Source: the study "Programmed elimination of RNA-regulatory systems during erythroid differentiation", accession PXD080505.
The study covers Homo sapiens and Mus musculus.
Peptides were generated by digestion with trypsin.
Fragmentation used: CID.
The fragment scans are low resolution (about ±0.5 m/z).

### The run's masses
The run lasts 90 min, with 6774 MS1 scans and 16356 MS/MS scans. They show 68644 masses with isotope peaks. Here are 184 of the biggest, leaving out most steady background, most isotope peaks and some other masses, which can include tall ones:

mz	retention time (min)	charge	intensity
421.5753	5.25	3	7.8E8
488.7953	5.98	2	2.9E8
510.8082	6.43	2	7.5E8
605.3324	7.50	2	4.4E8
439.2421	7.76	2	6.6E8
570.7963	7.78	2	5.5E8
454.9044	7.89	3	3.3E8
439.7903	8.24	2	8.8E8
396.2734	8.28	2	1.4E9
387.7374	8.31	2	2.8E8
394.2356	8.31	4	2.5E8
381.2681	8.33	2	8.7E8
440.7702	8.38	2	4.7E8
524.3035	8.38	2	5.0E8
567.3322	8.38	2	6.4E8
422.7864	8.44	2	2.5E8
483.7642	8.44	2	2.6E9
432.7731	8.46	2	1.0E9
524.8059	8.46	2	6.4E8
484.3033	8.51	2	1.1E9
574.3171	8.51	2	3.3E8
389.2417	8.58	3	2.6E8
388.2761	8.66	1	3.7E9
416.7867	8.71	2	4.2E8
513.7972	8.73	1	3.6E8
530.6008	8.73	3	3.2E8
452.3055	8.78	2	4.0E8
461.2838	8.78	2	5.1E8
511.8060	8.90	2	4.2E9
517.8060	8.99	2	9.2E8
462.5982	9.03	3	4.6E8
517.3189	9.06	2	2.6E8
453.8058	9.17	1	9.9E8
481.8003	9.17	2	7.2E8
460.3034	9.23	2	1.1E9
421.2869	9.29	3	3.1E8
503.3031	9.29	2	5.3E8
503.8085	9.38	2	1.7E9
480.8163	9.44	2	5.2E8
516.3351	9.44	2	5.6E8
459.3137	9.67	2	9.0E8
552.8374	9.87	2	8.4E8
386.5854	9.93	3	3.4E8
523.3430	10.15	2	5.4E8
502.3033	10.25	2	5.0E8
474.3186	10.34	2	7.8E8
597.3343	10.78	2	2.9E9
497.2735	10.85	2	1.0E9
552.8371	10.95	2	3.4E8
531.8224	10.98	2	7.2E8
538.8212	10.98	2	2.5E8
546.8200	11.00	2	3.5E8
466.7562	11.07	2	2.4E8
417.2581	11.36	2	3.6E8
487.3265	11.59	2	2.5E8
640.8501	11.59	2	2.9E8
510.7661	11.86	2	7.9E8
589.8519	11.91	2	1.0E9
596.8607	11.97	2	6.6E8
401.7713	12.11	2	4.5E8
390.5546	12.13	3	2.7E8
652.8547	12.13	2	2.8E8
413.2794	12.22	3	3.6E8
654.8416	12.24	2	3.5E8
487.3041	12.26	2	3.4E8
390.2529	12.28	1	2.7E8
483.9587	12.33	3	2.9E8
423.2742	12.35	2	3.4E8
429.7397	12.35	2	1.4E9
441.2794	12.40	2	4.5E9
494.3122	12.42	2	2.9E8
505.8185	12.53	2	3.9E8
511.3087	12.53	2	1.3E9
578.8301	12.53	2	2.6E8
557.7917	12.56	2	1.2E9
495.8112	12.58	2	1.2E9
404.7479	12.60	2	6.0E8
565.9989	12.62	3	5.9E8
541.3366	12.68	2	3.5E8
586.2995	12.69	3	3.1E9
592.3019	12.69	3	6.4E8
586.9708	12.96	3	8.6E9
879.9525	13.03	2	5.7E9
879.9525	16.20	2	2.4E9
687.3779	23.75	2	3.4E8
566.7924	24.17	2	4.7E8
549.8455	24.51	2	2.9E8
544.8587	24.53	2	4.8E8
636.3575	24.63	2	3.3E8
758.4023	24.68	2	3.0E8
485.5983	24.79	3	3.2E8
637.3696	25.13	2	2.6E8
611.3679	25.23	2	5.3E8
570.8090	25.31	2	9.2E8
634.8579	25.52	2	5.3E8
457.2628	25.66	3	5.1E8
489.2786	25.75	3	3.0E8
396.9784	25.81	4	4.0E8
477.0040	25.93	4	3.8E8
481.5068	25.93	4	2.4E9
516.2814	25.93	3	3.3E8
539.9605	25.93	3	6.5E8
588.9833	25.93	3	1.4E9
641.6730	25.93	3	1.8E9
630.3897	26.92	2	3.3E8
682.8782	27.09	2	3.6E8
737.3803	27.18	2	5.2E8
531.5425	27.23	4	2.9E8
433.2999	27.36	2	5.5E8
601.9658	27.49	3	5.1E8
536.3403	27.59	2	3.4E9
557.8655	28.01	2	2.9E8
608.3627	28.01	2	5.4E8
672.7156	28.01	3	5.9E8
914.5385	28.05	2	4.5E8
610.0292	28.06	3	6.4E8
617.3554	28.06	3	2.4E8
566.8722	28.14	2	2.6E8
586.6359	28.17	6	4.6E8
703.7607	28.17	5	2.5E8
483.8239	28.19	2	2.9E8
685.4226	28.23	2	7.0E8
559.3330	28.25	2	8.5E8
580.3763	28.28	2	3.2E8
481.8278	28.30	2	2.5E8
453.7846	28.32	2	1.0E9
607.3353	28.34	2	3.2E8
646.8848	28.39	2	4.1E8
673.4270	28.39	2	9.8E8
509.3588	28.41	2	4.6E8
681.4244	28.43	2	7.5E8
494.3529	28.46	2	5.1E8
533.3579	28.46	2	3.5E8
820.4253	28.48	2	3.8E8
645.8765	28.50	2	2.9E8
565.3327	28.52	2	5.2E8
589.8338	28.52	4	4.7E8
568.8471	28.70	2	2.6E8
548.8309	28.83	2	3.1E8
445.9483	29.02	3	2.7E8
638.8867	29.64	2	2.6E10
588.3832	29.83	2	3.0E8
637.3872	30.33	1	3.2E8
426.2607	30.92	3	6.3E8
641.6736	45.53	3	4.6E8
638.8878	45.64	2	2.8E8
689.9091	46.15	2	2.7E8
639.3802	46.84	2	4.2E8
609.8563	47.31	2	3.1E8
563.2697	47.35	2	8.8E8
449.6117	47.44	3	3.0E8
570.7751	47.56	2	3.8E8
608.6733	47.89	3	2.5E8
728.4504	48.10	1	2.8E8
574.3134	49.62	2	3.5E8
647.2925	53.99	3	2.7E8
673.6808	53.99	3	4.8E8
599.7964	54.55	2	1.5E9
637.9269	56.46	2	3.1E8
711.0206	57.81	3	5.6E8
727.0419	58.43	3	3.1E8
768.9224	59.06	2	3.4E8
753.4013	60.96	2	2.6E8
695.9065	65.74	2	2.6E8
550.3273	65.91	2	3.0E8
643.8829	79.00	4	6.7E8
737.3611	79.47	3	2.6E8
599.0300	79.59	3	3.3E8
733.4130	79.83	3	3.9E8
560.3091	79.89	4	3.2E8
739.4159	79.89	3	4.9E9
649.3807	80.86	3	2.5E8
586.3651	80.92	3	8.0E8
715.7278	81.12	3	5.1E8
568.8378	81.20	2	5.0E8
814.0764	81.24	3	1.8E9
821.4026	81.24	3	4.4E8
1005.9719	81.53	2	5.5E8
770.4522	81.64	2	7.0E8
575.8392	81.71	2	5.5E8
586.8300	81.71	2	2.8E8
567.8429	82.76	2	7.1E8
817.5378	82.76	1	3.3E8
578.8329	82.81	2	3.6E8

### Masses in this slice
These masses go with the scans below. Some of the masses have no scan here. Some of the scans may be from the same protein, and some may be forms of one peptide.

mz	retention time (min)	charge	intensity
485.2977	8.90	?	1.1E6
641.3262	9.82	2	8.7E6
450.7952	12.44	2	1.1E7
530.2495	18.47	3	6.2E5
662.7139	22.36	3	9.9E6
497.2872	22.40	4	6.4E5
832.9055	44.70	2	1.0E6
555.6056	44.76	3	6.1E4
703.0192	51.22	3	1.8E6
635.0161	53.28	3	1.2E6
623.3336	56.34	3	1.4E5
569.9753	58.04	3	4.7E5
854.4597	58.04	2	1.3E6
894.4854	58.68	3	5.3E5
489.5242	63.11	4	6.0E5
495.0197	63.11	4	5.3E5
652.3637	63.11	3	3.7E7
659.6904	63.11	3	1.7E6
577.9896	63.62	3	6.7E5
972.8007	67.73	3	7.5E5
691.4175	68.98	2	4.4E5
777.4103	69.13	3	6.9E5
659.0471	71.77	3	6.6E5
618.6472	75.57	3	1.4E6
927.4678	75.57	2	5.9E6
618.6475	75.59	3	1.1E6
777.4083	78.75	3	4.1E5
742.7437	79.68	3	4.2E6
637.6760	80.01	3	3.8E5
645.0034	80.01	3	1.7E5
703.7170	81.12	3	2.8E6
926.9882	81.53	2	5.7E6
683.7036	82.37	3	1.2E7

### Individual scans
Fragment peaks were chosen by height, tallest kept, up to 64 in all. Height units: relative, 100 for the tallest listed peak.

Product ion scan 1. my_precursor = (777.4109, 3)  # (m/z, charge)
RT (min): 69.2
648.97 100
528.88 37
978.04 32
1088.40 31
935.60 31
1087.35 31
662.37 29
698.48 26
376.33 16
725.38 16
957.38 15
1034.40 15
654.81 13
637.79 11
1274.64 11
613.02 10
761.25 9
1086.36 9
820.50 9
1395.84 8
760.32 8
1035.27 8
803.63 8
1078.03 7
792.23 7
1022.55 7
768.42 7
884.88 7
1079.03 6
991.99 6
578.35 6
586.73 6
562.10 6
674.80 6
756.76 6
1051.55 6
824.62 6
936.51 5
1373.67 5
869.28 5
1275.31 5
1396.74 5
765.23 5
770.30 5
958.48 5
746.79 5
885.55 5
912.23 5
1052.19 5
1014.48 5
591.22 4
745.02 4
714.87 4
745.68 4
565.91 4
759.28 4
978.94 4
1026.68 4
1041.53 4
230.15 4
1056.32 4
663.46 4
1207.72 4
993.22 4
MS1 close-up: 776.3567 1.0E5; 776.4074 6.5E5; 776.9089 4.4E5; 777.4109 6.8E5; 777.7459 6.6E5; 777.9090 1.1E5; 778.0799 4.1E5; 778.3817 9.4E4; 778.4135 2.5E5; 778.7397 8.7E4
Ions assigned: none made
Possible peptides: unknown

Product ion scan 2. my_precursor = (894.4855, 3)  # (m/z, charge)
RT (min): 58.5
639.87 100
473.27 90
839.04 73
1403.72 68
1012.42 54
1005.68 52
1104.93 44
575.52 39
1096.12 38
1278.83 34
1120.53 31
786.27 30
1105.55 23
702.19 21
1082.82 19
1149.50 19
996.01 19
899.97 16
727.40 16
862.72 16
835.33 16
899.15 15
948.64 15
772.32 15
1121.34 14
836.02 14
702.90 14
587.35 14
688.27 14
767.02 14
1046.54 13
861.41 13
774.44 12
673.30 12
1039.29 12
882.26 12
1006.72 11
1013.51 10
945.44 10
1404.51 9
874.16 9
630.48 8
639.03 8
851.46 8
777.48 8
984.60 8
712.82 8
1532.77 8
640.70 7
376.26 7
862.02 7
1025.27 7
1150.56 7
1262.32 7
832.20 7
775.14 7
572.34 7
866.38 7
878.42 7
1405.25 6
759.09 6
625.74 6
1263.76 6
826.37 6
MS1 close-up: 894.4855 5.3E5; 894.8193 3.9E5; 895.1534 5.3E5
Ions assigned: 376.26 (y1), 473.27 (y2), 572.34 (y3), 575.52 (b8^2+), 587.35 (b3), 639.87 (b9^2+), 673.30 (y4), 688.27 (b10^2+), 702.19 (y12^2+), 767.02 (y13^2+), 772.32 (b12-H2O^2+), 774.44 (y5), 786.27 (b5), 826.37 (y14-H2O^2+), 835.33 (y14^2+), 839.04 (b13^2+), 861.41 (y6), 945.44 (b16-H2O^2+), 948.64 (y7 or y16^2+), 984.60 (a7), 996.01 (b17-H2O^2+), 1005.68 (y8), 1006.72 (y8 iso1), 1012.42 (y17^2+ or b7), 1046.54 (b18-H2O^2+), 1096.12 (b19-H2O^2+), 1104.93 (b19^2+), 1120.53 (y9), 1121.34 (y9 iso1), 1149.50 (b8), 1150.56 (b8 iso1), 1278.83 (b9), 1403.72 (y12), 1532.77 (y13)
Possible peptides:
1) (tmt)-DIEAQLIHEPSVN(deam)GSSTTVPK(tmt) [0.98]
Source protein: Protein NEDD1 (Nedd1, P33215)

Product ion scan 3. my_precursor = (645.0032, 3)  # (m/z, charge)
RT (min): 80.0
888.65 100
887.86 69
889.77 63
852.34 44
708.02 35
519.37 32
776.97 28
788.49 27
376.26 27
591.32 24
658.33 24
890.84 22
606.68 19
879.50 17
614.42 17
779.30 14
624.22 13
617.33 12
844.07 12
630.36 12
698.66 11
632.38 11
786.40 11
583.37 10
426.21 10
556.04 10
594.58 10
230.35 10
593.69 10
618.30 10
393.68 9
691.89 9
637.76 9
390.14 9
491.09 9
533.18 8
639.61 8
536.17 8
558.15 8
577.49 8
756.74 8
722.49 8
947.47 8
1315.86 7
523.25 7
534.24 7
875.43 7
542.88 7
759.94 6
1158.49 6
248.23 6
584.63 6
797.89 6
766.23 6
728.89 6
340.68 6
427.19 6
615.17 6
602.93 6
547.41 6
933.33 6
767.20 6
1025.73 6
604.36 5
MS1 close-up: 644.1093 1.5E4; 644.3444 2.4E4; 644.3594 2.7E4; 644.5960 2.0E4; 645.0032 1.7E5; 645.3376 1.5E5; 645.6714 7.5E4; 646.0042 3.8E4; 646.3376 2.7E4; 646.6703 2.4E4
Ions assigned: 376.26 (y1), 390.14 (b1), 393.68 (y4^2+ or b5^2+), 519.37 (b2), 536.17 (y2), 632.38 (y3-NH3), 658.33 (y9^2+), 708.02 (y10^2+), 779.30 (b11^2+), 786.40 (y4 or b5), 933.33 (y5)
Possible peptides:
1) (tmt)-C(cam)EVPATLFDIC(cam)K(tmt) plus a sodium ion in place of a proton (+21.982 Da), site not determined [0.90]
Source protein: Gem (Nuclear organelle) associated protein 4 (Gemin4, Q6P6L6)

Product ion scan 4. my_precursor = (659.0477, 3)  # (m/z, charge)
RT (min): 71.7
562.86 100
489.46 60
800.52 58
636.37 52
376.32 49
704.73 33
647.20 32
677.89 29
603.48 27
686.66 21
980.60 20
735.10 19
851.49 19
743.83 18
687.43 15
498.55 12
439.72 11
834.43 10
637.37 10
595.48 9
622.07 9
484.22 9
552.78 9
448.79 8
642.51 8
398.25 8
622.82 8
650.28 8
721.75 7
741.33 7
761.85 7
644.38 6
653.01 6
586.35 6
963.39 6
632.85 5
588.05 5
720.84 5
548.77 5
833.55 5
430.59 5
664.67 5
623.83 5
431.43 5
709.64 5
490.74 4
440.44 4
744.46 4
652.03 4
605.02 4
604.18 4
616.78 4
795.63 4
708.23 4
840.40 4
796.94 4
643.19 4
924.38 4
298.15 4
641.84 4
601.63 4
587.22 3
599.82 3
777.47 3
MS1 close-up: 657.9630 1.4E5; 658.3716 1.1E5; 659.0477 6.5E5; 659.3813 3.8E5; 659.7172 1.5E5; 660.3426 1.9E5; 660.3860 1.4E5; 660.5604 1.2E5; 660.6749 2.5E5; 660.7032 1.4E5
Ions assigned: 376.32 (y1), 398.25 (b5^2+), 439.72 (b6-H2O^2+), 448.79 (b6^2+), 489.46 (y2), 498.55 (b7^2+), 562.86 (b8^2+), 595.48 (b3), 603.48 (y3), 636.37 (b9^2+), 677.89 (b10-H2O^2+), 735.10 (b11-H2O^2+), 743.83 (b11^2+), 777.47 (b5-H2O), 795.63 (b5), 800.52 (b12^2+), 833.55 (y5-H2O), 851.49 (y5), 980.60 (y6)
Possible peptides:
1) (tmt)-DLHISTVEFTNLK(tmt) [0.99]
Source protein: Centromere/kinetochore protein zw10 homolog (Zw10, O54692)

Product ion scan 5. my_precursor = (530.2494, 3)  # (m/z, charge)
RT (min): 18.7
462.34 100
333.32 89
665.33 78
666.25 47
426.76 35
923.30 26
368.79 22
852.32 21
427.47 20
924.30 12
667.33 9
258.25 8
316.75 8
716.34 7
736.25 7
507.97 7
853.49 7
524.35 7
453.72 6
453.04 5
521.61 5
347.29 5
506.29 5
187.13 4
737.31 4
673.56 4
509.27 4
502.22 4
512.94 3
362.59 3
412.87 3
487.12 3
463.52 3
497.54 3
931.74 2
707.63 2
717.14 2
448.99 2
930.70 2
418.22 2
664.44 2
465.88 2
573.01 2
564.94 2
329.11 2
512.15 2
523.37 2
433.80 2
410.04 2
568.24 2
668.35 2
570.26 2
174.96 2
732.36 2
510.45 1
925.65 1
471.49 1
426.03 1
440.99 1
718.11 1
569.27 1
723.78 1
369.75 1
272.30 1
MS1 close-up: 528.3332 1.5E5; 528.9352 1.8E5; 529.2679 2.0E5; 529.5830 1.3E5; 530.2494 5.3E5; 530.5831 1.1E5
Ions assigned: 333.32 (y5^2+), 368.79 (y6^2+), 426.76 (b5^2+), 462.34 (b6^2+), 506.29 (b2), 665.33 (y5), 736.25 (y6), 737.31 (y6 iso1), 852.32 (b5), 853.49 (b5 iso1), 923.30 (b6), 924.30 (b6 iso1)
Possible peptides:
1) (tmt)-YIC(cam)GEAPDYDR picked at isotope +1 [0.99]
Source protein: Glutathione S-transferase Mu 5 (Gstm5, P48774)

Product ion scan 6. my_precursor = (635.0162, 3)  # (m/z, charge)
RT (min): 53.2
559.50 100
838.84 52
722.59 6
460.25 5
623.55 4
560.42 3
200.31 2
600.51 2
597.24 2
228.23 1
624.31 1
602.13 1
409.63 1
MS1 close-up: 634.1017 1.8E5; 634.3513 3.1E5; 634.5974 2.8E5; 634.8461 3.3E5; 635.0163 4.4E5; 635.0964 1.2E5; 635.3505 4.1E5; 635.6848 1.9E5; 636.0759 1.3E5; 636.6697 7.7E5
Ions assigned: 200.31 (a2), 228.23 (b2), 460.25 (y4), 559.50 (b5 or y13^3+), 623.55 (y9^2+), 722.59 (b11^2+), 838.84 (y13^2+)
Possible peptides:
1) NLPM(ox)SVTDIVK(tmt)PGMR [0.90]
Source protein: DnaJ homolog subfamily B member 4 (Dnajb4, Q9D832)

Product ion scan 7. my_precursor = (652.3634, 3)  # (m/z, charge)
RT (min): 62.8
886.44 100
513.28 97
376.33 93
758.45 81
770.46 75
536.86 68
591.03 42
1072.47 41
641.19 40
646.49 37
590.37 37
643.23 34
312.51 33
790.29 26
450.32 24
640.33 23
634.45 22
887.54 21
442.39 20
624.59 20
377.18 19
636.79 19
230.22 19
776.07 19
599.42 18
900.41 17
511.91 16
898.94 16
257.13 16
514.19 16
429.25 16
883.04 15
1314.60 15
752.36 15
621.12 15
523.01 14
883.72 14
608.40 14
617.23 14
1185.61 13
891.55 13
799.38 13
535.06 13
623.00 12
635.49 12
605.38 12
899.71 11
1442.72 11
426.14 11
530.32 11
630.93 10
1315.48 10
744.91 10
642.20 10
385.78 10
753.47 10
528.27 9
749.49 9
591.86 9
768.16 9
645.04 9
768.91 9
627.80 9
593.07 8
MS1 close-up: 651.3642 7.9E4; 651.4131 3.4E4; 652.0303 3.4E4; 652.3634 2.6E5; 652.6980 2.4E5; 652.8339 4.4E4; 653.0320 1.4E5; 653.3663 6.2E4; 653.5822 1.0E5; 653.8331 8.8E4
Ions assigned: 257.13 (y2^2+), 376.33 (y1), 377.18 (y1 iso1), 385.78 (y4^2+), 429.25 (b2), 442.39 (y5^2+), 513.28 (y2), 514.19 (y2 iso1), 530.32 (b3), 536.86 (b7^2+), 590.37 (y7-H2O^2+), 599.42 (y7^2+), 641.19 (y3), 642.20 (y3 iso1), 643.23 (b4), 646.49 (p-H2O^3+), 752.36 (y4-H2O), 758.45 (b5), 770.46 (y4), 790.29 (b11^2+), 883.72 (y5), 886.44 (b6), 887.54 (b6 iso1), 1072.47 (b7), 1185.61 (b8), 1314.60 (b9), 1315.48 (b9 iso1), 1442.72 (b10)
Possible peptides:
1) (tmt)-AQTLDQWLEQHK(tmt) [0.99]
Source protein: NmrA-like family domain-containing protein 1 (Nmral1, Q8K2T1)

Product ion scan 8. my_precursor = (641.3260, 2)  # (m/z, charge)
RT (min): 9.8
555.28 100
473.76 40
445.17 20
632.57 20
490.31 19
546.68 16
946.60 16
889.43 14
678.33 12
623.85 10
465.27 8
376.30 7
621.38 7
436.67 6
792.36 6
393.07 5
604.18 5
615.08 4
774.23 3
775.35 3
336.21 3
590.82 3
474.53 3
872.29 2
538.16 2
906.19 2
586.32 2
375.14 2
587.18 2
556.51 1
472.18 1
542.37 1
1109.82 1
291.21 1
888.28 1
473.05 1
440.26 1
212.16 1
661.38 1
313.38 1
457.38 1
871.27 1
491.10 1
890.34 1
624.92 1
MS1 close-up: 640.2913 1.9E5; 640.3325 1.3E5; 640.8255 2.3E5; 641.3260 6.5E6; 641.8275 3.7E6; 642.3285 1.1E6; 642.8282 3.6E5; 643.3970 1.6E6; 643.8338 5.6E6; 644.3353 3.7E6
Ions assigned: 336.21 (b3), 376.30 (y1), 393.07 (b4), 445.17 (y6^2+), 473.76 (y7^2+), 490.31 (y2 or b5), 555.28 (y8^2+), 590.82 (y9^2+), 604.18 (b6), 621.38 (y3), 632.57 (p-H2O^2+), 678.33 (y4), 774.23 (b8-H2O), 889.43 (y6), 890.34 (y6 iso1), 946.60 (y7)
Possible peptides:
1) TAYGPNGMNK(tmt) [0.99]
Source protein: T-complex protein 1 subunit theta (Cct8, P42932)

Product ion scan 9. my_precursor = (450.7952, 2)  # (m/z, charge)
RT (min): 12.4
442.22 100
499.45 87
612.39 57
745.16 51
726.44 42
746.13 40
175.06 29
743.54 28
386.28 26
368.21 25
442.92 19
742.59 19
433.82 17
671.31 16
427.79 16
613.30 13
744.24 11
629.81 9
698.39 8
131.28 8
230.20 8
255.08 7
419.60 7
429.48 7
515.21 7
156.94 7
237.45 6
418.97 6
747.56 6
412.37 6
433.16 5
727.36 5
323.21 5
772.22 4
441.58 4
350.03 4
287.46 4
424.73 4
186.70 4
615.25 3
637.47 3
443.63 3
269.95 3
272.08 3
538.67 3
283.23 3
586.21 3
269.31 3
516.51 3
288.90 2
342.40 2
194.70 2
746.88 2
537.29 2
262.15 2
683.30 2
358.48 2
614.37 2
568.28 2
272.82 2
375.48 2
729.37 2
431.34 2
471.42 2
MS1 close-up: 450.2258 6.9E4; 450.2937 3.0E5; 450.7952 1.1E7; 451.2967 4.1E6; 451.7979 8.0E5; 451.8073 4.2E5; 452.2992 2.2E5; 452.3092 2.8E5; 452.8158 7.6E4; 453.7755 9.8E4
Ions assigned: none made
Possible peptides: not identified

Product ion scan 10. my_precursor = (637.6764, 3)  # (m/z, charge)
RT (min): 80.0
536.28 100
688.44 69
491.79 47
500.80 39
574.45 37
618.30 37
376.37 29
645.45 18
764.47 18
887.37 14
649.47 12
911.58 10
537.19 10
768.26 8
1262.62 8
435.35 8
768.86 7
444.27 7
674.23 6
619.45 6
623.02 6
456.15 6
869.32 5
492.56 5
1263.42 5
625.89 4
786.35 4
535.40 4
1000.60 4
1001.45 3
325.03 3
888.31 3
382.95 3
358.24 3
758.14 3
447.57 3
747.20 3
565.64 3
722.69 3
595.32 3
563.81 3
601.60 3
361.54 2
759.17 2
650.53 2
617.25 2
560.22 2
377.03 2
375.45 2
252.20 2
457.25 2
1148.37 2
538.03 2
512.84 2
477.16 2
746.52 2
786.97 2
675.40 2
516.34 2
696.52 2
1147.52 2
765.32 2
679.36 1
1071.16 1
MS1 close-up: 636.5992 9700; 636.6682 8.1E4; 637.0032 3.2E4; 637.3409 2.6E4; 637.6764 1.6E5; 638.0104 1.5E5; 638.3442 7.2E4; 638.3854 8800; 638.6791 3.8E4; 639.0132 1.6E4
Relative to scan 3, the neutral mass is about 21.98 Da lighter. Recurring here: scan 3's y1 and y2. Moved by the same mass: that scan's y5 to 911.58.
Ions assigned: 376.37 (y1), 382.95 (y4^2+), 435.35 (b6-H2O^2+), 444.27 (b6^2+), 491.79 (b7-H2O^2+), 500.80 (b7^2+), 536.28 (y2), 537.19 (y2 iso1), 574.45 (b8^2+), 618.30 (b3), 619.45 (b3 iso1), 649.47 (y3), 650.53 (y3 iso1), 688.44 (b10^2+), 764.47 (y4), 765.32 (y4 iso1), 768.26 (b11^2+ or b5-H2O), 786.35 (b5), 887.37 (b6), 888.31 (b6 iso1), 911.58 (y5), 1000.60 (b7), 1262.62 (b9)
Possible peptides:
1) (tmt)-C(cam)EVPATLFDIC(cam)K(tmt) [0.99]
Source protein: Gem (Nuclear organelle) associated protein 4 (Gemin4, Q6P6L6)

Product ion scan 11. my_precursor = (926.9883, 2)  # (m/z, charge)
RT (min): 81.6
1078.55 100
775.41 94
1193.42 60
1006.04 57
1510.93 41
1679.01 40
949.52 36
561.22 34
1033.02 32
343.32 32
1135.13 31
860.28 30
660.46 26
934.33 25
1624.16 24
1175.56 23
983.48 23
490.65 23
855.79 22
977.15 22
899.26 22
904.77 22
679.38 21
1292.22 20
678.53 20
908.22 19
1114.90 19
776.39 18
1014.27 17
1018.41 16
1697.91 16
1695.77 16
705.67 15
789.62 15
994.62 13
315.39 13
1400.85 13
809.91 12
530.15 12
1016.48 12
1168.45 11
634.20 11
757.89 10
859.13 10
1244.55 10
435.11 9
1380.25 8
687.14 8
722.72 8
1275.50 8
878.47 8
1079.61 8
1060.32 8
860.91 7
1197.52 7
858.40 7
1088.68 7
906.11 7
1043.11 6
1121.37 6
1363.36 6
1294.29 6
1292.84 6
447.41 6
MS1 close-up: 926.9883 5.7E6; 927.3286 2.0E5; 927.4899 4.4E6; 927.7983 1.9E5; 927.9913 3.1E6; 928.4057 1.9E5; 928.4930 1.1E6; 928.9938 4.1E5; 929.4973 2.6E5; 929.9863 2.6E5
Ions assigned: 315.39 (a1), 343.32 (b1), 435.11 (y3), 561.22 (b3), 660.46 (b4), 775.41 (b5), 776.39 (b5 iso1), 904.77 (b6), 949.52 (y8), 1018.41 (b7), 1078.55 (y9), 1079.61 (y9 iso1), 1175.56 (y10-H2O), 1193.42 (y10), 1292.84 (y11), 1400.85 (b11-H2O), 1510.93 (y13), 1679.01 (b13)
Possible peptides:
1) (tmt)-IFAVDENLSSIMER [0.99]
Source protein: Ubiquitin carboxyl-terminal hydrolase 15 (Usp15, Q8R5H1)

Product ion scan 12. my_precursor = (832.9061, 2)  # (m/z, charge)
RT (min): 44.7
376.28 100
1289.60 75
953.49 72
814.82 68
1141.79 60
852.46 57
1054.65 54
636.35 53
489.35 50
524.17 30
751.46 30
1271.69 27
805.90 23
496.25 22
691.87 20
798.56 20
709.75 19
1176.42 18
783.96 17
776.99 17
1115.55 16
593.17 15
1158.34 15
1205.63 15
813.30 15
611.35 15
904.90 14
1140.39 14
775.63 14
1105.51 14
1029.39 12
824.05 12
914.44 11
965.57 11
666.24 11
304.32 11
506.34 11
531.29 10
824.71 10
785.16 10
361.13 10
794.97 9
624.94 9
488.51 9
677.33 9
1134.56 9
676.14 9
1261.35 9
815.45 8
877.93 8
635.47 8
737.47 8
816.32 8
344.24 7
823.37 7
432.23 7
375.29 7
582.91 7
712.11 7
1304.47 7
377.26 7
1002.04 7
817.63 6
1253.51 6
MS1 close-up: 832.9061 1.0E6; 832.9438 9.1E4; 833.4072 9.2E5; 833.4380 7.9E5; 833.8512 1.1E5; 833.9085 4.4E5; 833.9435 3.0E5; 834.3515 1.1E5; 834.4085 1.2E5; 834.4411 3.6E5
Ions assigned: 361.13 (b4), 376.28 (y1), 377.26 (y1 iso1), 489.35 (y2), 496.25 (a5), 524.17 (b5), 593.17 (b6-H2O), 611.35 (b6), 636.35 (y3), 712.11 (b7), 751.46 (y4), 775.63 (y12^2+), 813.30 (b8), 824.05 (p-H2O^2+), 852.46 (y5), 914.44 (b9), 953.49 (y6), 1029.39 (b10), 1054.65 (y7), 1141.79 (y8), 1158.34 (b11-H2O), 1176.42 (b11), 1289.60 (b12)
Possible peptides:
1) DMGGYSTTTDFIK(tmt) [0.99]
Source protein: Isocitrate dehydrogenase [NAD] subunit, mitochondrial (Idh3b, Q91VA7)

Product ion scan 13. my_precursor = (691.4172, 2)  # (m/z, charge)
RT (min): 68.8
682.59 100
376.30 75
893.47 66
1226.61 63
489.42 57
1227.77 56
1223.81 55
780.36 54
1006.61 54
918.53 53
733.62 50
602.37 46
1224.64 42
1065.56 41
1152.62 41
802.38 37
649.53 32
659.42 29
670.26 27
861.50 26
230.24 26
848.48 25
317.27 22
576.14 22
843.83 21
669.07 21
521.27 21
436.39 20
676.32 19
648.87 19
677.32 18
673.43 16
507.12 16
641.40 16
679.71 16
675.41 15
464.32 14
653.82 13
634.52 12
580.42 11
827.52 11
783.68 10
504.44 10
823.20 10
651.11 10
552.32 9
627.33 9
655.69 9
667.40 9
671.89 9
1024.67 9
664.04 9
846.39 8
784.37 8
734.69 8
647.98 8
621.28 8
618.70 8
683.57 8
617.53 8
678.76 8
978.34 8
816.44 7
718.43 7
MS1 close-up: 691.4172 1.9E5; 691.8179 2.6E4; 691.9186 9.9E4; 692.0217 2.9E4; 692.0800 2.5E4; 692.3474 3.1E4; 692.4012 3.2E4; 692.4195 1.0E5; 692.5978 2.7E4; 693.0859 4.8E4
Ions assigned: 317.27 (b1), 376.30 (y1), 436.39 (a2), 464.32 (b2), 489.42 (y2), 521.27 (b3), 602.37 (y3), 649.53 (b4), 682.59 (p-H2O^2+), 733.62 (y4), 734.69 (y4 iso1), 780.36 (b5), 861.50 (y5), 893.47 (b6), 918.53 (y6), 1006.61 (b7), 1065.56 (y7)
Possible peptides:
1) (tmt)-SFGQMLLK(tmt) [0.99]
Source protein: Centromere/kinetochore protein zw10 homolog (Zw10, O54692)

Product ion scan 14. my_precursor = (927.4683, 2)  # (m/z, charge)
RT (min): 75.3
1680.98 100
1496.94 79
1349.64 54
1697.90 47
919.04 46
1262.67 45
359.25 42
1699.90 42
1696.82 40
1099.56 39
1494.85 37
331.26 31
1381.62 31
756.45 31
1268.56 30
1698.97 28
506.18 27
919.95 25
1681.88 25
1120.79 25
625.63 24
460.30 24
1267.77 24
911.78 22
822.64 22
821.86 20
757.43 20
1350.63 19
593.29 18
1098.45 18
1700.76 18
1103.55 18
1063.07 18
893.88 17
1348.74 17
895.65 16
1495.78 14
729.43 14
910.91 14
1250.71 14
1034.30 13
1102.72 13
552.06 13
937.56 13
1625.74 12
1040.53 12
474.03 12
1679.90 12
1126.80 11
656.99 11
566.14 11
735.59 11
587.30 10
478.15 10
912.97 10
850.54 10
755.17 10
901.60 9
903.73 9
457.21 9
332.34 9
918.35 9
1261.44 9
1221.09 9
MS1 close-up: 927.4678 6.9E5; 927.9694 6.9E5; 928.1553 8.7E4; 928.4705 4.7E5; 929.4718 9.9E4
Ions assigned: 331.26 (a1), 359.25 (b1), 457.21 (y4-NH3), 478.15 (a2), 506.18 (b2), 587.30 (y5), 593.29 (b3), 756.45 (b4), 901.60 (b5-H2O), 1098.45 (y9), 1103.55 (b7-NH3), 1250.71 (b8-NH3), 1261.44 (y10), 1267.77 (b8), 1348.74 (y11), 1679.90 (b12)
Possible peptides:
1) (tmt)-EFSYYNSFLIADR [0.99]
Source protein: Secernin-3 (Scrn3, Q3TMH2)

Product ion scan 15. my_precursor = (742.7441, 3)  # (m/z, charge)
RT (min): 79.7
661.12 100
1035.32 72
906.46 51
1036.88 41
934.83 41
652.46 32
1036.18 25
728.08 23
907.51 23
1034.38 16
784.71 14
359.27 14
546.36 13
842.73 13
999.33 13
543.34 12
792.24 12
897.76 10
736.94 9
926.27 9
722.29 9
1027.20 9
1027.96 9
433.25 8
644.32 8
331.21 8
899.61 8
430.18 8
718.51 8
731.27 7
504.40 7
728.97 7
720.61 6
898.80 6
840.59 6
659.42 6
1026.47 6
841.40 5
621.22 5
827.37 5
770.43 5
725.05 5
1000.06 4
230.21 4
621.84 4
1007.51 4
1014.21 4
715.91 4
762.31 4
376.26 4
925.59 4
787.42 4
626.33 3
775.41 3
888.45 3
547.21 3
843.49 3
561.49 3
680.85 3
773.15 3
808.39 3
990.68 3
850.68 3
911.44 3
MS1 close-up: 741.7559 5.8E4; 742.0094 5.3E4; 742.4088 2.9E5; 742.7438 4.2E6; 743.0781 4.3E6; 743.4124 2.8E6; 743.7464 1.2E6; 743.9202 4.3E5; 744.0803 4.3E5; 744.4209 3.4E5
Ions assigned: none made
Possible peptides: unidentified

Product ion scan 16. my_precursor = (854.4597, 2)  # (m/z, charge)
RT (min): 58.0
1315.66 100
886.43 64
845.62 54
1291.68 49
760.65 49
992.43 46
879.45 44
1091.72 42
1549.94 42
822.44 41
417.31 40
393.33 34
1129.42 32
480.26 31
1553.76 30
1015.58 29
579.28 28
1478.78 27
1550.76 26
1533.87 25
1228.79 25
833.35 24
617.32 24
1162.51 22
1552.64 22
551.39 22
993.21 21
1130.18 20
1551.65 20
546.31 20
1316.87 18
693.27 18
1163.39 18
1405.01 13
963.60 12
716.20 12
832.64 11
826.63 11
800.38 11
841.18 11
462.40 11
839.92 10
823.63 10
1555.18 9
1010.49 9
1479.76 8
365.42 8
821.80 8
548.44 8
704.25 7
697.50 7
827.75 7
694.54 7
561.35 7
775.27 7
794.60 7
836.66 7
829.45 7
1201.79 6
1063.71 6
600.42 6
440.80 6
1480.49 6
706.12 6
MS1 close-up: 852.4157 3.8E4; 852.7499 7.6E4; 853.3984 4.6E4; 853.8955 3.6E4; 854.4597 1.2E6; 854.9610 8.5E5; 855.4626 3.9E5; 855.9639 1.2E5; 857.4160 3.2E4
Ions assigned: 365.42 (a1), 393.33 (b1), 417.31 (y3), 462.40 (b2-H2O), 480.26 (b2), 546.31 (y4), 551.39 (a3), 561.35 (b3-H2O), 579.28 (b3), 600.42 (y5-NH3), 617.32 (y5), 693.27 (b4), 716.20 (y6), 794.60 (a5), 822.44 (b5), 823.63 (b5 iso1), 829.45 (y7), 845.62 (p-H2O^2+), 879.45 (b6), 886.43 (y8), 992.43 (b7), 1015.58 (y9), 1063.71 (a8), 1091.72 (b8), 1129.42 (y10), 1162.51 (b9), 1163.39 (b9 iso1), 1228.79 (y11), 1291.68 (b10), 1315.66 (y12), 1405.01 (b11), 1533.87 (b12)
Possible peptides:
1) (tmt)-YSVNEGLVAEIER [0.99]
Source protein: Protein NEDD1 (Nedd1, P33215)

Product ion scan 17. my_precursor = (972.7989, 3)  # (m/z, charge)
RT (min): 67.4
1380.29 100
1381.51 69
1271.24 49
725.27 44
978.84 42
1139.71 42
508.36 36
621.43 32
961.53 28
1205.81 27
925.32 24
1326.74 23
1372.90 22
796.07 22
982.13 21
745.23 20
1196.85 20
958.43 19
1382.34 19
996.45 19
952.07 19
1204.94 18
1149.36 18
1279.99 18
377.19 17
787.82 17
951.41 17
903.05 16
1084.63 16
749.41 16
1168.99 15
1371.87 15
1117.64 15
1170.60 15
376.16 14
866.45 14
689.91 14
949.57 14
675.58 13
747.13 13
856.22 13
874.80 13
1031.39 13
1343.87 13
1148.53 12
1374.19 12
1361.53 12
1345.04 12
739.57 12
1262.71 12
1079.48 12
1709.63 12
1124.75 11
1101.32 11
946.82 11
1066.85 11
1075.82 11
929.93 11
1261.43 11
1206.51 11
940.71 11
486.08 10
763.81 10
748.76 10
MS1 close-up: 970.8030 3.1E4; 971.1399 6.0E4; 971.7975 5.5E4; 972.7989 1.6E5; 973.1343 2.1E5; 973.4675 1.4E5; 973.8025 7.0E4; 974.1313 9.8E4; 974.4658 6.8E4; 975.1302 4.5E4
Ions assigned: none made
Possible peptides: not identified

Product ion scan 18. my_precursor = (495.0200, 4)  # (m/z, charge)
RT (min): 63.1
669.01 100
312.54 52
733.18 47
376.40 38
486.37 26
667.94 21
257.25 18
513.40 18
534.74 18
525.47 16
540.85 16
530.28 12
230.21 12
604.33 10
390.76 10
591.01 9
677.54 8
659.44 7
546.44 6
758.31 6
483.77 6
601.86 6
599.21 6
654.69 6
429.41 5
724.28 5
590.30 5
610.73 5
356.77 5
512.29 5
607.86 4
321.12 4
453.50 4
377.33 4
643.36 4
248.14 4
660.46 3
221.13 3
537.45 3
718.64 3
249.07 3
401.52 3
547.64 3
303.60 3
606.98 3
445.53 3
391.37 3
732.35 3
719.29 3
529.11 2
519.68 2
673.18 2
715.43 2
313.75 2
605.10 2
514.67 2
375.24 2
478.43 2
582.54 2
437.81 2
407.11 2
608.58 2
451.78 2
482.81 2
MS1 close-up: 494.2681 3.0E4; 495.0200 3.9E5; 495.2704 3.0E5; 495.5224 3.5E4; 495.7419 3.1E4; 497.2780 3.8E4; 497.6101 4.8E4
Compared with scan 7, this peptide measures about 21.98 Da heavier. Recurring here: that scan's b2, b3, b4, y1, y2 and y2^2+.
Ions assigned: 257.25 (y2^2+), 376.40 (y1), 377.33 (y1 iso1), 429.41 (b2), 513.40 (y2), 530.28 (b3), 643.36 (b4), 667.94 (y8^2+), 669.01 (b9^2+), 733.18 (b10^2+)
Possible peptides:
1) (tmt)-AQTLDQWLEQHK(tmt) plus a sodium ion in place of a proton (+21.982 Da), site not determined [0.90]
Source protein: NmrA-like family domain-containing protein 1 (Nmral1, Q8K2T1)

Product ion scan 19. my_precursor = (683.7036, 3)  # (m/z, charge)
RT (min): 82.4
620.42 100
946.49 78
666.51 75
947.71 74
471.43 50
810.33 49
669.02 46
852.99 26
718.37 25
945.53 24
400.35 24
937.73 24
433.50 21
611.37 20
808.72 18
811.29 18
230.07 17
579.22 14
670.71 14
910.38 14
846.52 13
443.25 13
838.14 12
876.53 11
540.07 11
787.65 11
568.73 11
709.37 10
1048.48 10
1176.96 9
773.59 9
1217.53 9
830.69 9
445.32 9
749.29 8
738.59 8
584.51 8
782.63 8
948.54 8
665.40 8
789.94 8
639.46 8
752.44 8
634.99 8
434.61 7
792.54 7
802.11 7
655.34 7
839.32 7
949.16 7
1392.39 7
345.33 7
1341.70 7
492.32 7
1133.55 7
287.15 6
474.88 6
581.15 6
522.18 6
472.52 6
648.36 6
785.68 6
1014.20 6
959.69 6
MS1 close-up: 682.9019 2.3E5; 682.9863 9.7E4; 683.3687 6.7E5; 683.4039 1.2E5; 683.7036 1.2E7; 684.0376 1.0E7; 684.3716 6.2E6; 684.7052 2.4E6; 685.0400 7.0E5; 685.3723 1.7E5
Ions assigned: 345.33 (b1), 433.50 (y2), 434.61 (y2 iso1), 611.37 (b9-H2O^2+), 620.42 (b9^2+), 666.51 (y10^2+), 709.37 (y4), 718.37 (b4), 752.44 (b11^2+), 787.65 (y12^2+), 792.54 (y5-H2O), 810.33 (y5), 811.29 (y5 iso1), 852.99 (y13^2+), 876.53 (b6)
Possible peptides:
1) (tmt)-DMLEASILDTYLGK(tmt) with a sodium ion in place of a proton (+21.982 Da); the site is not settled [0.90]
Source protein: T-complex protein 1 subunit theta (Cct8, P42932)

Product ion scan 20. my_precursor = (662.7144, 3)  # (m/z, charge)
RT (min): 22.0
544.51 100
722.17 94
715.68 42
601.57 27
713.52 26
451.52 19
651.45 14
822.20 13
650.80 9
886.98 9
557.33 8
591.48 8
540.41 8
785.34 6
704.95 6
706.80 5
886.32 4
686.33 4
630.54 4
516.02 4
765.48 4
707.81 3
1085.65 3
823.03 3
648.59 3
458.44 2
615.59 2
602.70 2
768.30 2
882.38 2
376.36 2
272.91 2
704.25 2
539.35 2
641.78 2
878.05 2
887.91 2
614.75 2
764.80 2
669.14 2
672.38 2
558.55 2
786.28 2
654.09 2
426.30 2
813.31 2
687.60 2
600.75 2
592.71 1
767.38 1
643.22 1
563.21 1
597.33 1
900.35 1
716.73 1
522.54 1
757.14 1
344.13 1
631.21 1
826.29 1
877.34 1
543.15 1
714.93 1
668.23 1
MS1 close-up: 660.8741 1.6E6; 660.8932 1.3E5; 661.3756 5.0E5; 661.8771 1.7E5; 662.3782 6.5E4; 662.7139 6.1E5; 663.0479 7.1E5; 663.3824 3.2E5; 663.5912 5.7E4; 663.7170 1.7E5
Ions assigned: 451.52 (y4^2+), 458.44 (b4), 516.02 (y5^2+), 540.41 (b5-NH3), 544.51 (y3), 557.33 (b5), 591.48 (y12^3+), 601.57 (y7^2+), 650.80 (y8^2+), 686.33 (b6), 715.68 (y9^2+), 722.17 (b11^2+), 785.34 (b7), 786.28 (b7 iso1), 822.20 (y11^2+), 882.38 (b8-NH3), 886.98 (y12^2+), 1085.65 (b10)
Possible peptides:
1) TLENVEVNGEK(tmt)PAK(tmt) [0.99]
Source protein: Peptidyl-prolyl cis-trans isomerase D (Ppid, Q9CR16)

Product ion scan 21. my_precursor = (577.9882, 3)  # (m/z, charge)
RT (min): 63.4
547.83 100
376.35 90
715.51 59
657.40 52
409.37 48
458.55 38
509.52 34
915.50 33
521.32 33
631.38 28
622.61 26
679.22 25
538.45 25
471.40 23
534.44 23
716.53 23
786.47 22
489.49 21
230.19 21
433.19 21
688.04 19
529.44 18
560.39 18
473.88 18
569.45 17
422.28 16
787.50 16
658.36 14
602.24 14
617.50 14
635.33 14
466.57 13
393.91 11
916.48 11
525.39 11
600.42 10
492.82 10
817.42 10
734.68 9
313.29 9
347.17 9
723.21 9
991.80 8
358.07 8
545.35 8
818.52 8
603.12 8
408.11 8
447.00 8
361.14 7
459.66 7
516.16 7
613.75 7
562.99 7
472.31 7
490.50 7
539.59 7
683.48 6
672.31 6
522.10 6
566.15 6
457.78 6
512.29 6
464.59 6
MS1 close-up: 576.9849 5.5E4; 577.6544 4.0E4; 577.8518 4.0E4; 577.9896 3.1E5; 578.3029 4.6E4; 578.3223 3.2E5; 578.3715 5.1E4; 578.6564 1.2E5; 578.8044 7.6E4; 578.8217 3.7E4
Ions assigned: 376.35 (y1), 393.91 (b5^2+), 409.37 (y5^2+), 458.55 (b6^2+), 471.40 (y2-H2O), 472.31 (y2-H2O iso1), 473.88 (y6^2+), 489.49 (y2), 490.50 (y2 iso1), 509.52 (y7^2+), 529.44 (b7-H2O^2+), 538.45 (b7^2+), 600.42 (y3), 602.24 (b3), 622.61 (b9^2+), 657.40 (y4), 658.36 (y4 iso1), 679.22 (b10^2+), 715.51 (b4), 716.53 (b4 iso1), 786.47 (b5), 817.42 (y5), 915.50 (b6), 916.48 (b6 iso1)
Possible peptides:
1) (tmt)-LC(cam)VIAEC(cam)GE(-h2o)LK(tmt) [0.85]
2) none of these [0.15]
Source protein: Peptidyl-prolyl cis-trans isomerase D (Ppid, Q9CR16)

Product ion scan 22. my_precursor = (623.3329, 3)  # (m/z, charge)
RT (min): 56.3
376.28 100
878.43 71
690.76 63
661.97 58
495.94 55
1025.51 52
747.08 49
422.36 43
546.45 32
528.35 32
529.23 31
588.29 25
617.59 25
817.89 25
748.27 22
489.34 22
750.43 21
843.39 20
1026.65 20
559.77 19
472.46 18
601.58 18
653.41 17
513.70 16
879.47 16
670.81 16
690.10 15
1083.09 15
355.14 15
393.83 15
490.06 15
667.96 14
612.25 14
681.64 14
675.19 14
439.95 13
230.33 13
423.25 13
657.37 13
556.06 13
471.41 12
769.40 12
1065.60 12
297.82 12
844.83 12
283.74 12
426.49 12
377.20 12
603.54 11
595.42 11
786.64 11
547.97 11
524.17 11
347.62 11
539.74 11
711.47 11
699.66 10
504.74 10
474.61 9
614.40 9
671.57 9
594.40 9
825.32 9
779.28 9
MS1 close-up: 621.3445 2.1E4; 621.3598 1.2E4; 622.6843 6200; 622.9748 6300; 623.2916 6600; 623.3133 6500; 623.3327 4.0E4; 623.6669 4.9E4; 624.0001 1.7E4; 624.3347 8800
Ions assigned: 376.28 (y1), 377.20 (y1 iso1), 393.83 (y5^2+), 422.36 (y6^2+), 489.34 (y2), 495.94 (y7^2+), 528.35 (y3-H2O), 546.45 (y3), 559.77 (y8^2+), 588.29 (b8-H2O^2+), 657.37 (y4-H2O), 661.97 (b9^2+), 690.76 (b10^2+), 747.08 (b11^2+), 750.43 (b4), 769.40 (y5-NH3), 843.39 (y6), 878.43 (b5), 879.47 (b5 iso1), 1025.51 (b6), 1026.65 (b6 iso1)
Possible peptides:
1) (tmt)-EIYDQFGE(-h2o)EGLK(tmt) [0.50]
2) (tmt)-EIYDQFGEE(-h2o)GLK(tmt) [0.35]
Same sequence; the site is what is uncertain.
Source protein: DnaJ homolog subfamily B member 4 (Dnajb4, Q9D832)

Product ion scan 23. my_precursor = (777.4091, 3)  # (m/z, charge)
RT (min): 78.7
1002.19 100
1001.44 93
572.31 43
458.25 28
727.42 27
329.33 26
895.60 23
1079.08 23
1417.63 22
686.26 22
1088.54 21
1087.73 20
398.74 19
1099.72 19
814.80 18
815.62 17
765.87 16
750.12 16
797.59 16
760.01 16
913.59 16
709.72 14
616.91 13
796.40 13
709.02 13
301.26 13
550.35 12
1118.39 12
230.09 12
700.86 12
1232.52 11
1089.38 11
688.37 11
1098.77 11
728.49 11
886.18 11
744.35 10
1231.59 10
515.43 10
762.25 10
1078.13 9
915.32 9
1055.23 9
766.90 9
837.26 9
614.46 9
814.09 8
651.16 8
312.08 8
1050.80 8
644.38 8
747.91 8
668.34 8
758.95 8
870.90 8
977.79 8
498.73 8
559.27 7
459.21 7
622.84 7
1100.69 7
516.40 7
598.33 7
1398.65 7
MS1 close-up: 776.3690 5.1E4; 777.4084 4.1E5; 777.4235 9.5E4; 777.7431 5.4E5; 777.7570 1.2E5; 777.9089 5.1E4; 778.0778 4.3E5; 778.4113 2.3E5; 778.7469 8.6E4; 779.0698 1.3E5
Ions assigned: 312.08 (y2), 458.25 (y3-NH3 or y7^2+), 515.43 (b3), 550.35 (y9-H2O^2+ or b8^2+), 559.27 (y9^2+), 572.31 (y4), 598.33 (b9-H2O^2+), 614.46 (b4), 651.16 (b10^2+), 668.34 (y5-H2O), 686.26 (y5), 727.42 (b5), 728.49 (b5 iso1), 750.12 (b12-H2O^2+ or y12-H2O^2+), 796.40 (y6-H2O or b6-H2O), 870.90 (b14-H2O^2+), 895.60 (b7-H2O), 913.59 (b7), 915.32 (y7), 1001.44 (b16-H2O^2+), 1099.72 (b8), 1100.69 (b8 iso1), 1231.59 (y10), 1398.65 (b11-NH3), 1417.63 (y11)
Possible peptides:
1) (tmt)-LATVISVWNSDTQNPYHR [0.99]
Source protein: Gem (Nuclear organelle) associated protein 4 (Gemin4, Q6P6L6)

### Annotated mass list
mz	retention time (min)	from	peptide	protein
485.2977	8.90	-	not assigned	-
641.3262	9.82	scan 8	TAYGPNGMNK(tmt)	Cct8
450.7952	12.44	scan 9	not assigned	-
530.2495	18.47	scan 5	(tmt)-YIC(cam)GEAPDYDR picked at isotope +1	Gstm5
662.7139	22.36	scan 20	TLENVEVNGEK(tmt)PAK(tmt)	Ppid
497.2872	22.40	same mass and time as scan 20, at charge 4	TLENVEVNGEK(tmt)PAK(tmt)	Ppid
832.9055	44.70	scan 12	DMGGYSTTTDFIK(tmt)	Idh3b
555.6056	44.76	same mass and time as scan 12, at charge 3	DMGGYSTTTDFIK(tmt)	Idh3b
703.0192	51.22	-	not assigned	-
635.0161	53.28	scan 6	NLPM(ox)SVTDIVK(tmt)PGMR	Dnajb4
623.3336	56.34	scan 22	(tmt)-EIYDQFGE(-h2o)EGLK(tmt) (site uncertain)	Dnajb4
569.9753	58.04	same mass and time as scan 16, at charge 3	(tmt)-YSVNEGLVAEIER	Nedd1
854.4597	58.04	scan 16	(tmt)-YSVNEGLVAEIER	Nedd1
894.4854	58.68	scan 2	(tmt)-DIEAQLIHEPSVN(deam)GSSTTVPK(tmt)	Nedd1
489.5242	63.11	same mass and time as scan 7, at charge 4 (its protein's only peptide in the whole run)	(tmt)-AQTLDQWLEQHK(tmt)	Nmral1 (rests on one peptide)
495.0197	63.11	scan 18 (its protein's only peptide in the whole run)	(tmt)-AQTLDQWLEQHK(tmt), carrying a sodium ion in place of a proton (+21.982 Da) at an undetermined site	Nmral1 (rests on one peptide)
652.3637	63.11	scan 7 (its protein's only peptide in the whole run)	(tmt)-AQTLDQWLEQHK(tmt)	Nmral1 (rests on one peptide)
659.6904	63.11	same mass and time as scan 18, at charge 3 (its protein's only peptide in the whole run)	(tmt)-AQTLDQWLEQHK(tmt), carrying a sodium ion in place of a proton (+21.982 Da) at an undetermined site	Nmral1 (rests on one peptide)
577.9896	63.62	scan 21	(tmt)-LC(cam)VIAEC(cam)GE(-h2o)LK(tmt)	Ppid
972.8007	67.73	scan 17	not assigned	-
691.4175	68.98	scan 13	(tmt)-SFGQMLLK(tmt)	Zw10
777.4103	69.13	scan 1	not assigned	-
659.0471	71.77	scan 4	(tmt)-DLHISTVEFTNLK(tmt)	Zw10
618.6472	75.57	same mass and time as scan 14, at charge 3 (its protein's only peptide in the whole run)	(tmt)-EFSYYNSFLIADR	Scrn3 (rests on one peptide)
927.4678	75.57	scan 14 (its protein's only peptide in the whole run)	(tmt)-EFSYYNSFLIADR	Scrn3 (rests on one peptide)
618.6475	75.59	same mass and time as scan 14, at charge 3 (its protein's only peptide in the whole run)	(tmt)-EFSYYNSFLIADR	Scrn3 (rests on one peptide)
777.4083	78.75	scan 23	(tmt)-LATVISVWNSDTQNPYHR	Gemin4
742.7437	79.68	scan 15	not assigned	-
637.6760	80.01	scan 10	(tmt)-C(cam)EVPATLFDIC(cam)K(tmt)	Gemin4
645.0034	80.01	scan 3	(tmt)-C(cam)EVPATLFDIC(cam)K(tmt), carrying a sodium ion in place of a proton (+21.982 Da) at an undetermined site	Gemin4
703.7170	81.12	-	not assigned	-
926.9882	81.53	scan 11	(tmt)-IFAVDENLSSIMER	Usp15
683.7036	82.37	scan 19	(tmt)-DMLEASILDTYLGK(tmt) with a sodium ion in place of a proton (+21.982 Da) (unlocalised)	Cct8

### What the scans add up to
- Scans 2 and 16: 2 peptides of Protein NEDD1 (Nedd1, P33215). These scans cover residues 534-554 and 636-648 of its 660 residues.
- Scans 3, 10 and 23: 2 peptides of Gem (Nuclear organelle) associated protein 4 (Gemin4, Q6P6L6). These scans cover residues 269-286 and 784-795 of its 1058 residues.
- Scans 4 and 13: 2 peptides of Centromere/kinetochore protein zw10 homolog (Zw10, O54692). These scans cover residues 84-96 and 243-250 of its 779 residues.
- Scans 6 and 22: 2 peptides of DnaJ homolog subfamily B member 4 (Dnajb4, Q9D832). These scans cover residues 62-73 and 276-290 of its 337 residues.
- Scans 8 and 19: 2 peptides of T-complex protein 1 subunit theta (Cct8, P42932). These scans cover residues 45-54 and 491-504 of its 548 residues.
- Scans 20 and 21: 2 peptides of Peptidyl-prolyl cis-trans isomerase D (Ppid, Q9CR16). These scans cover residues 161-185 of its 370 residues.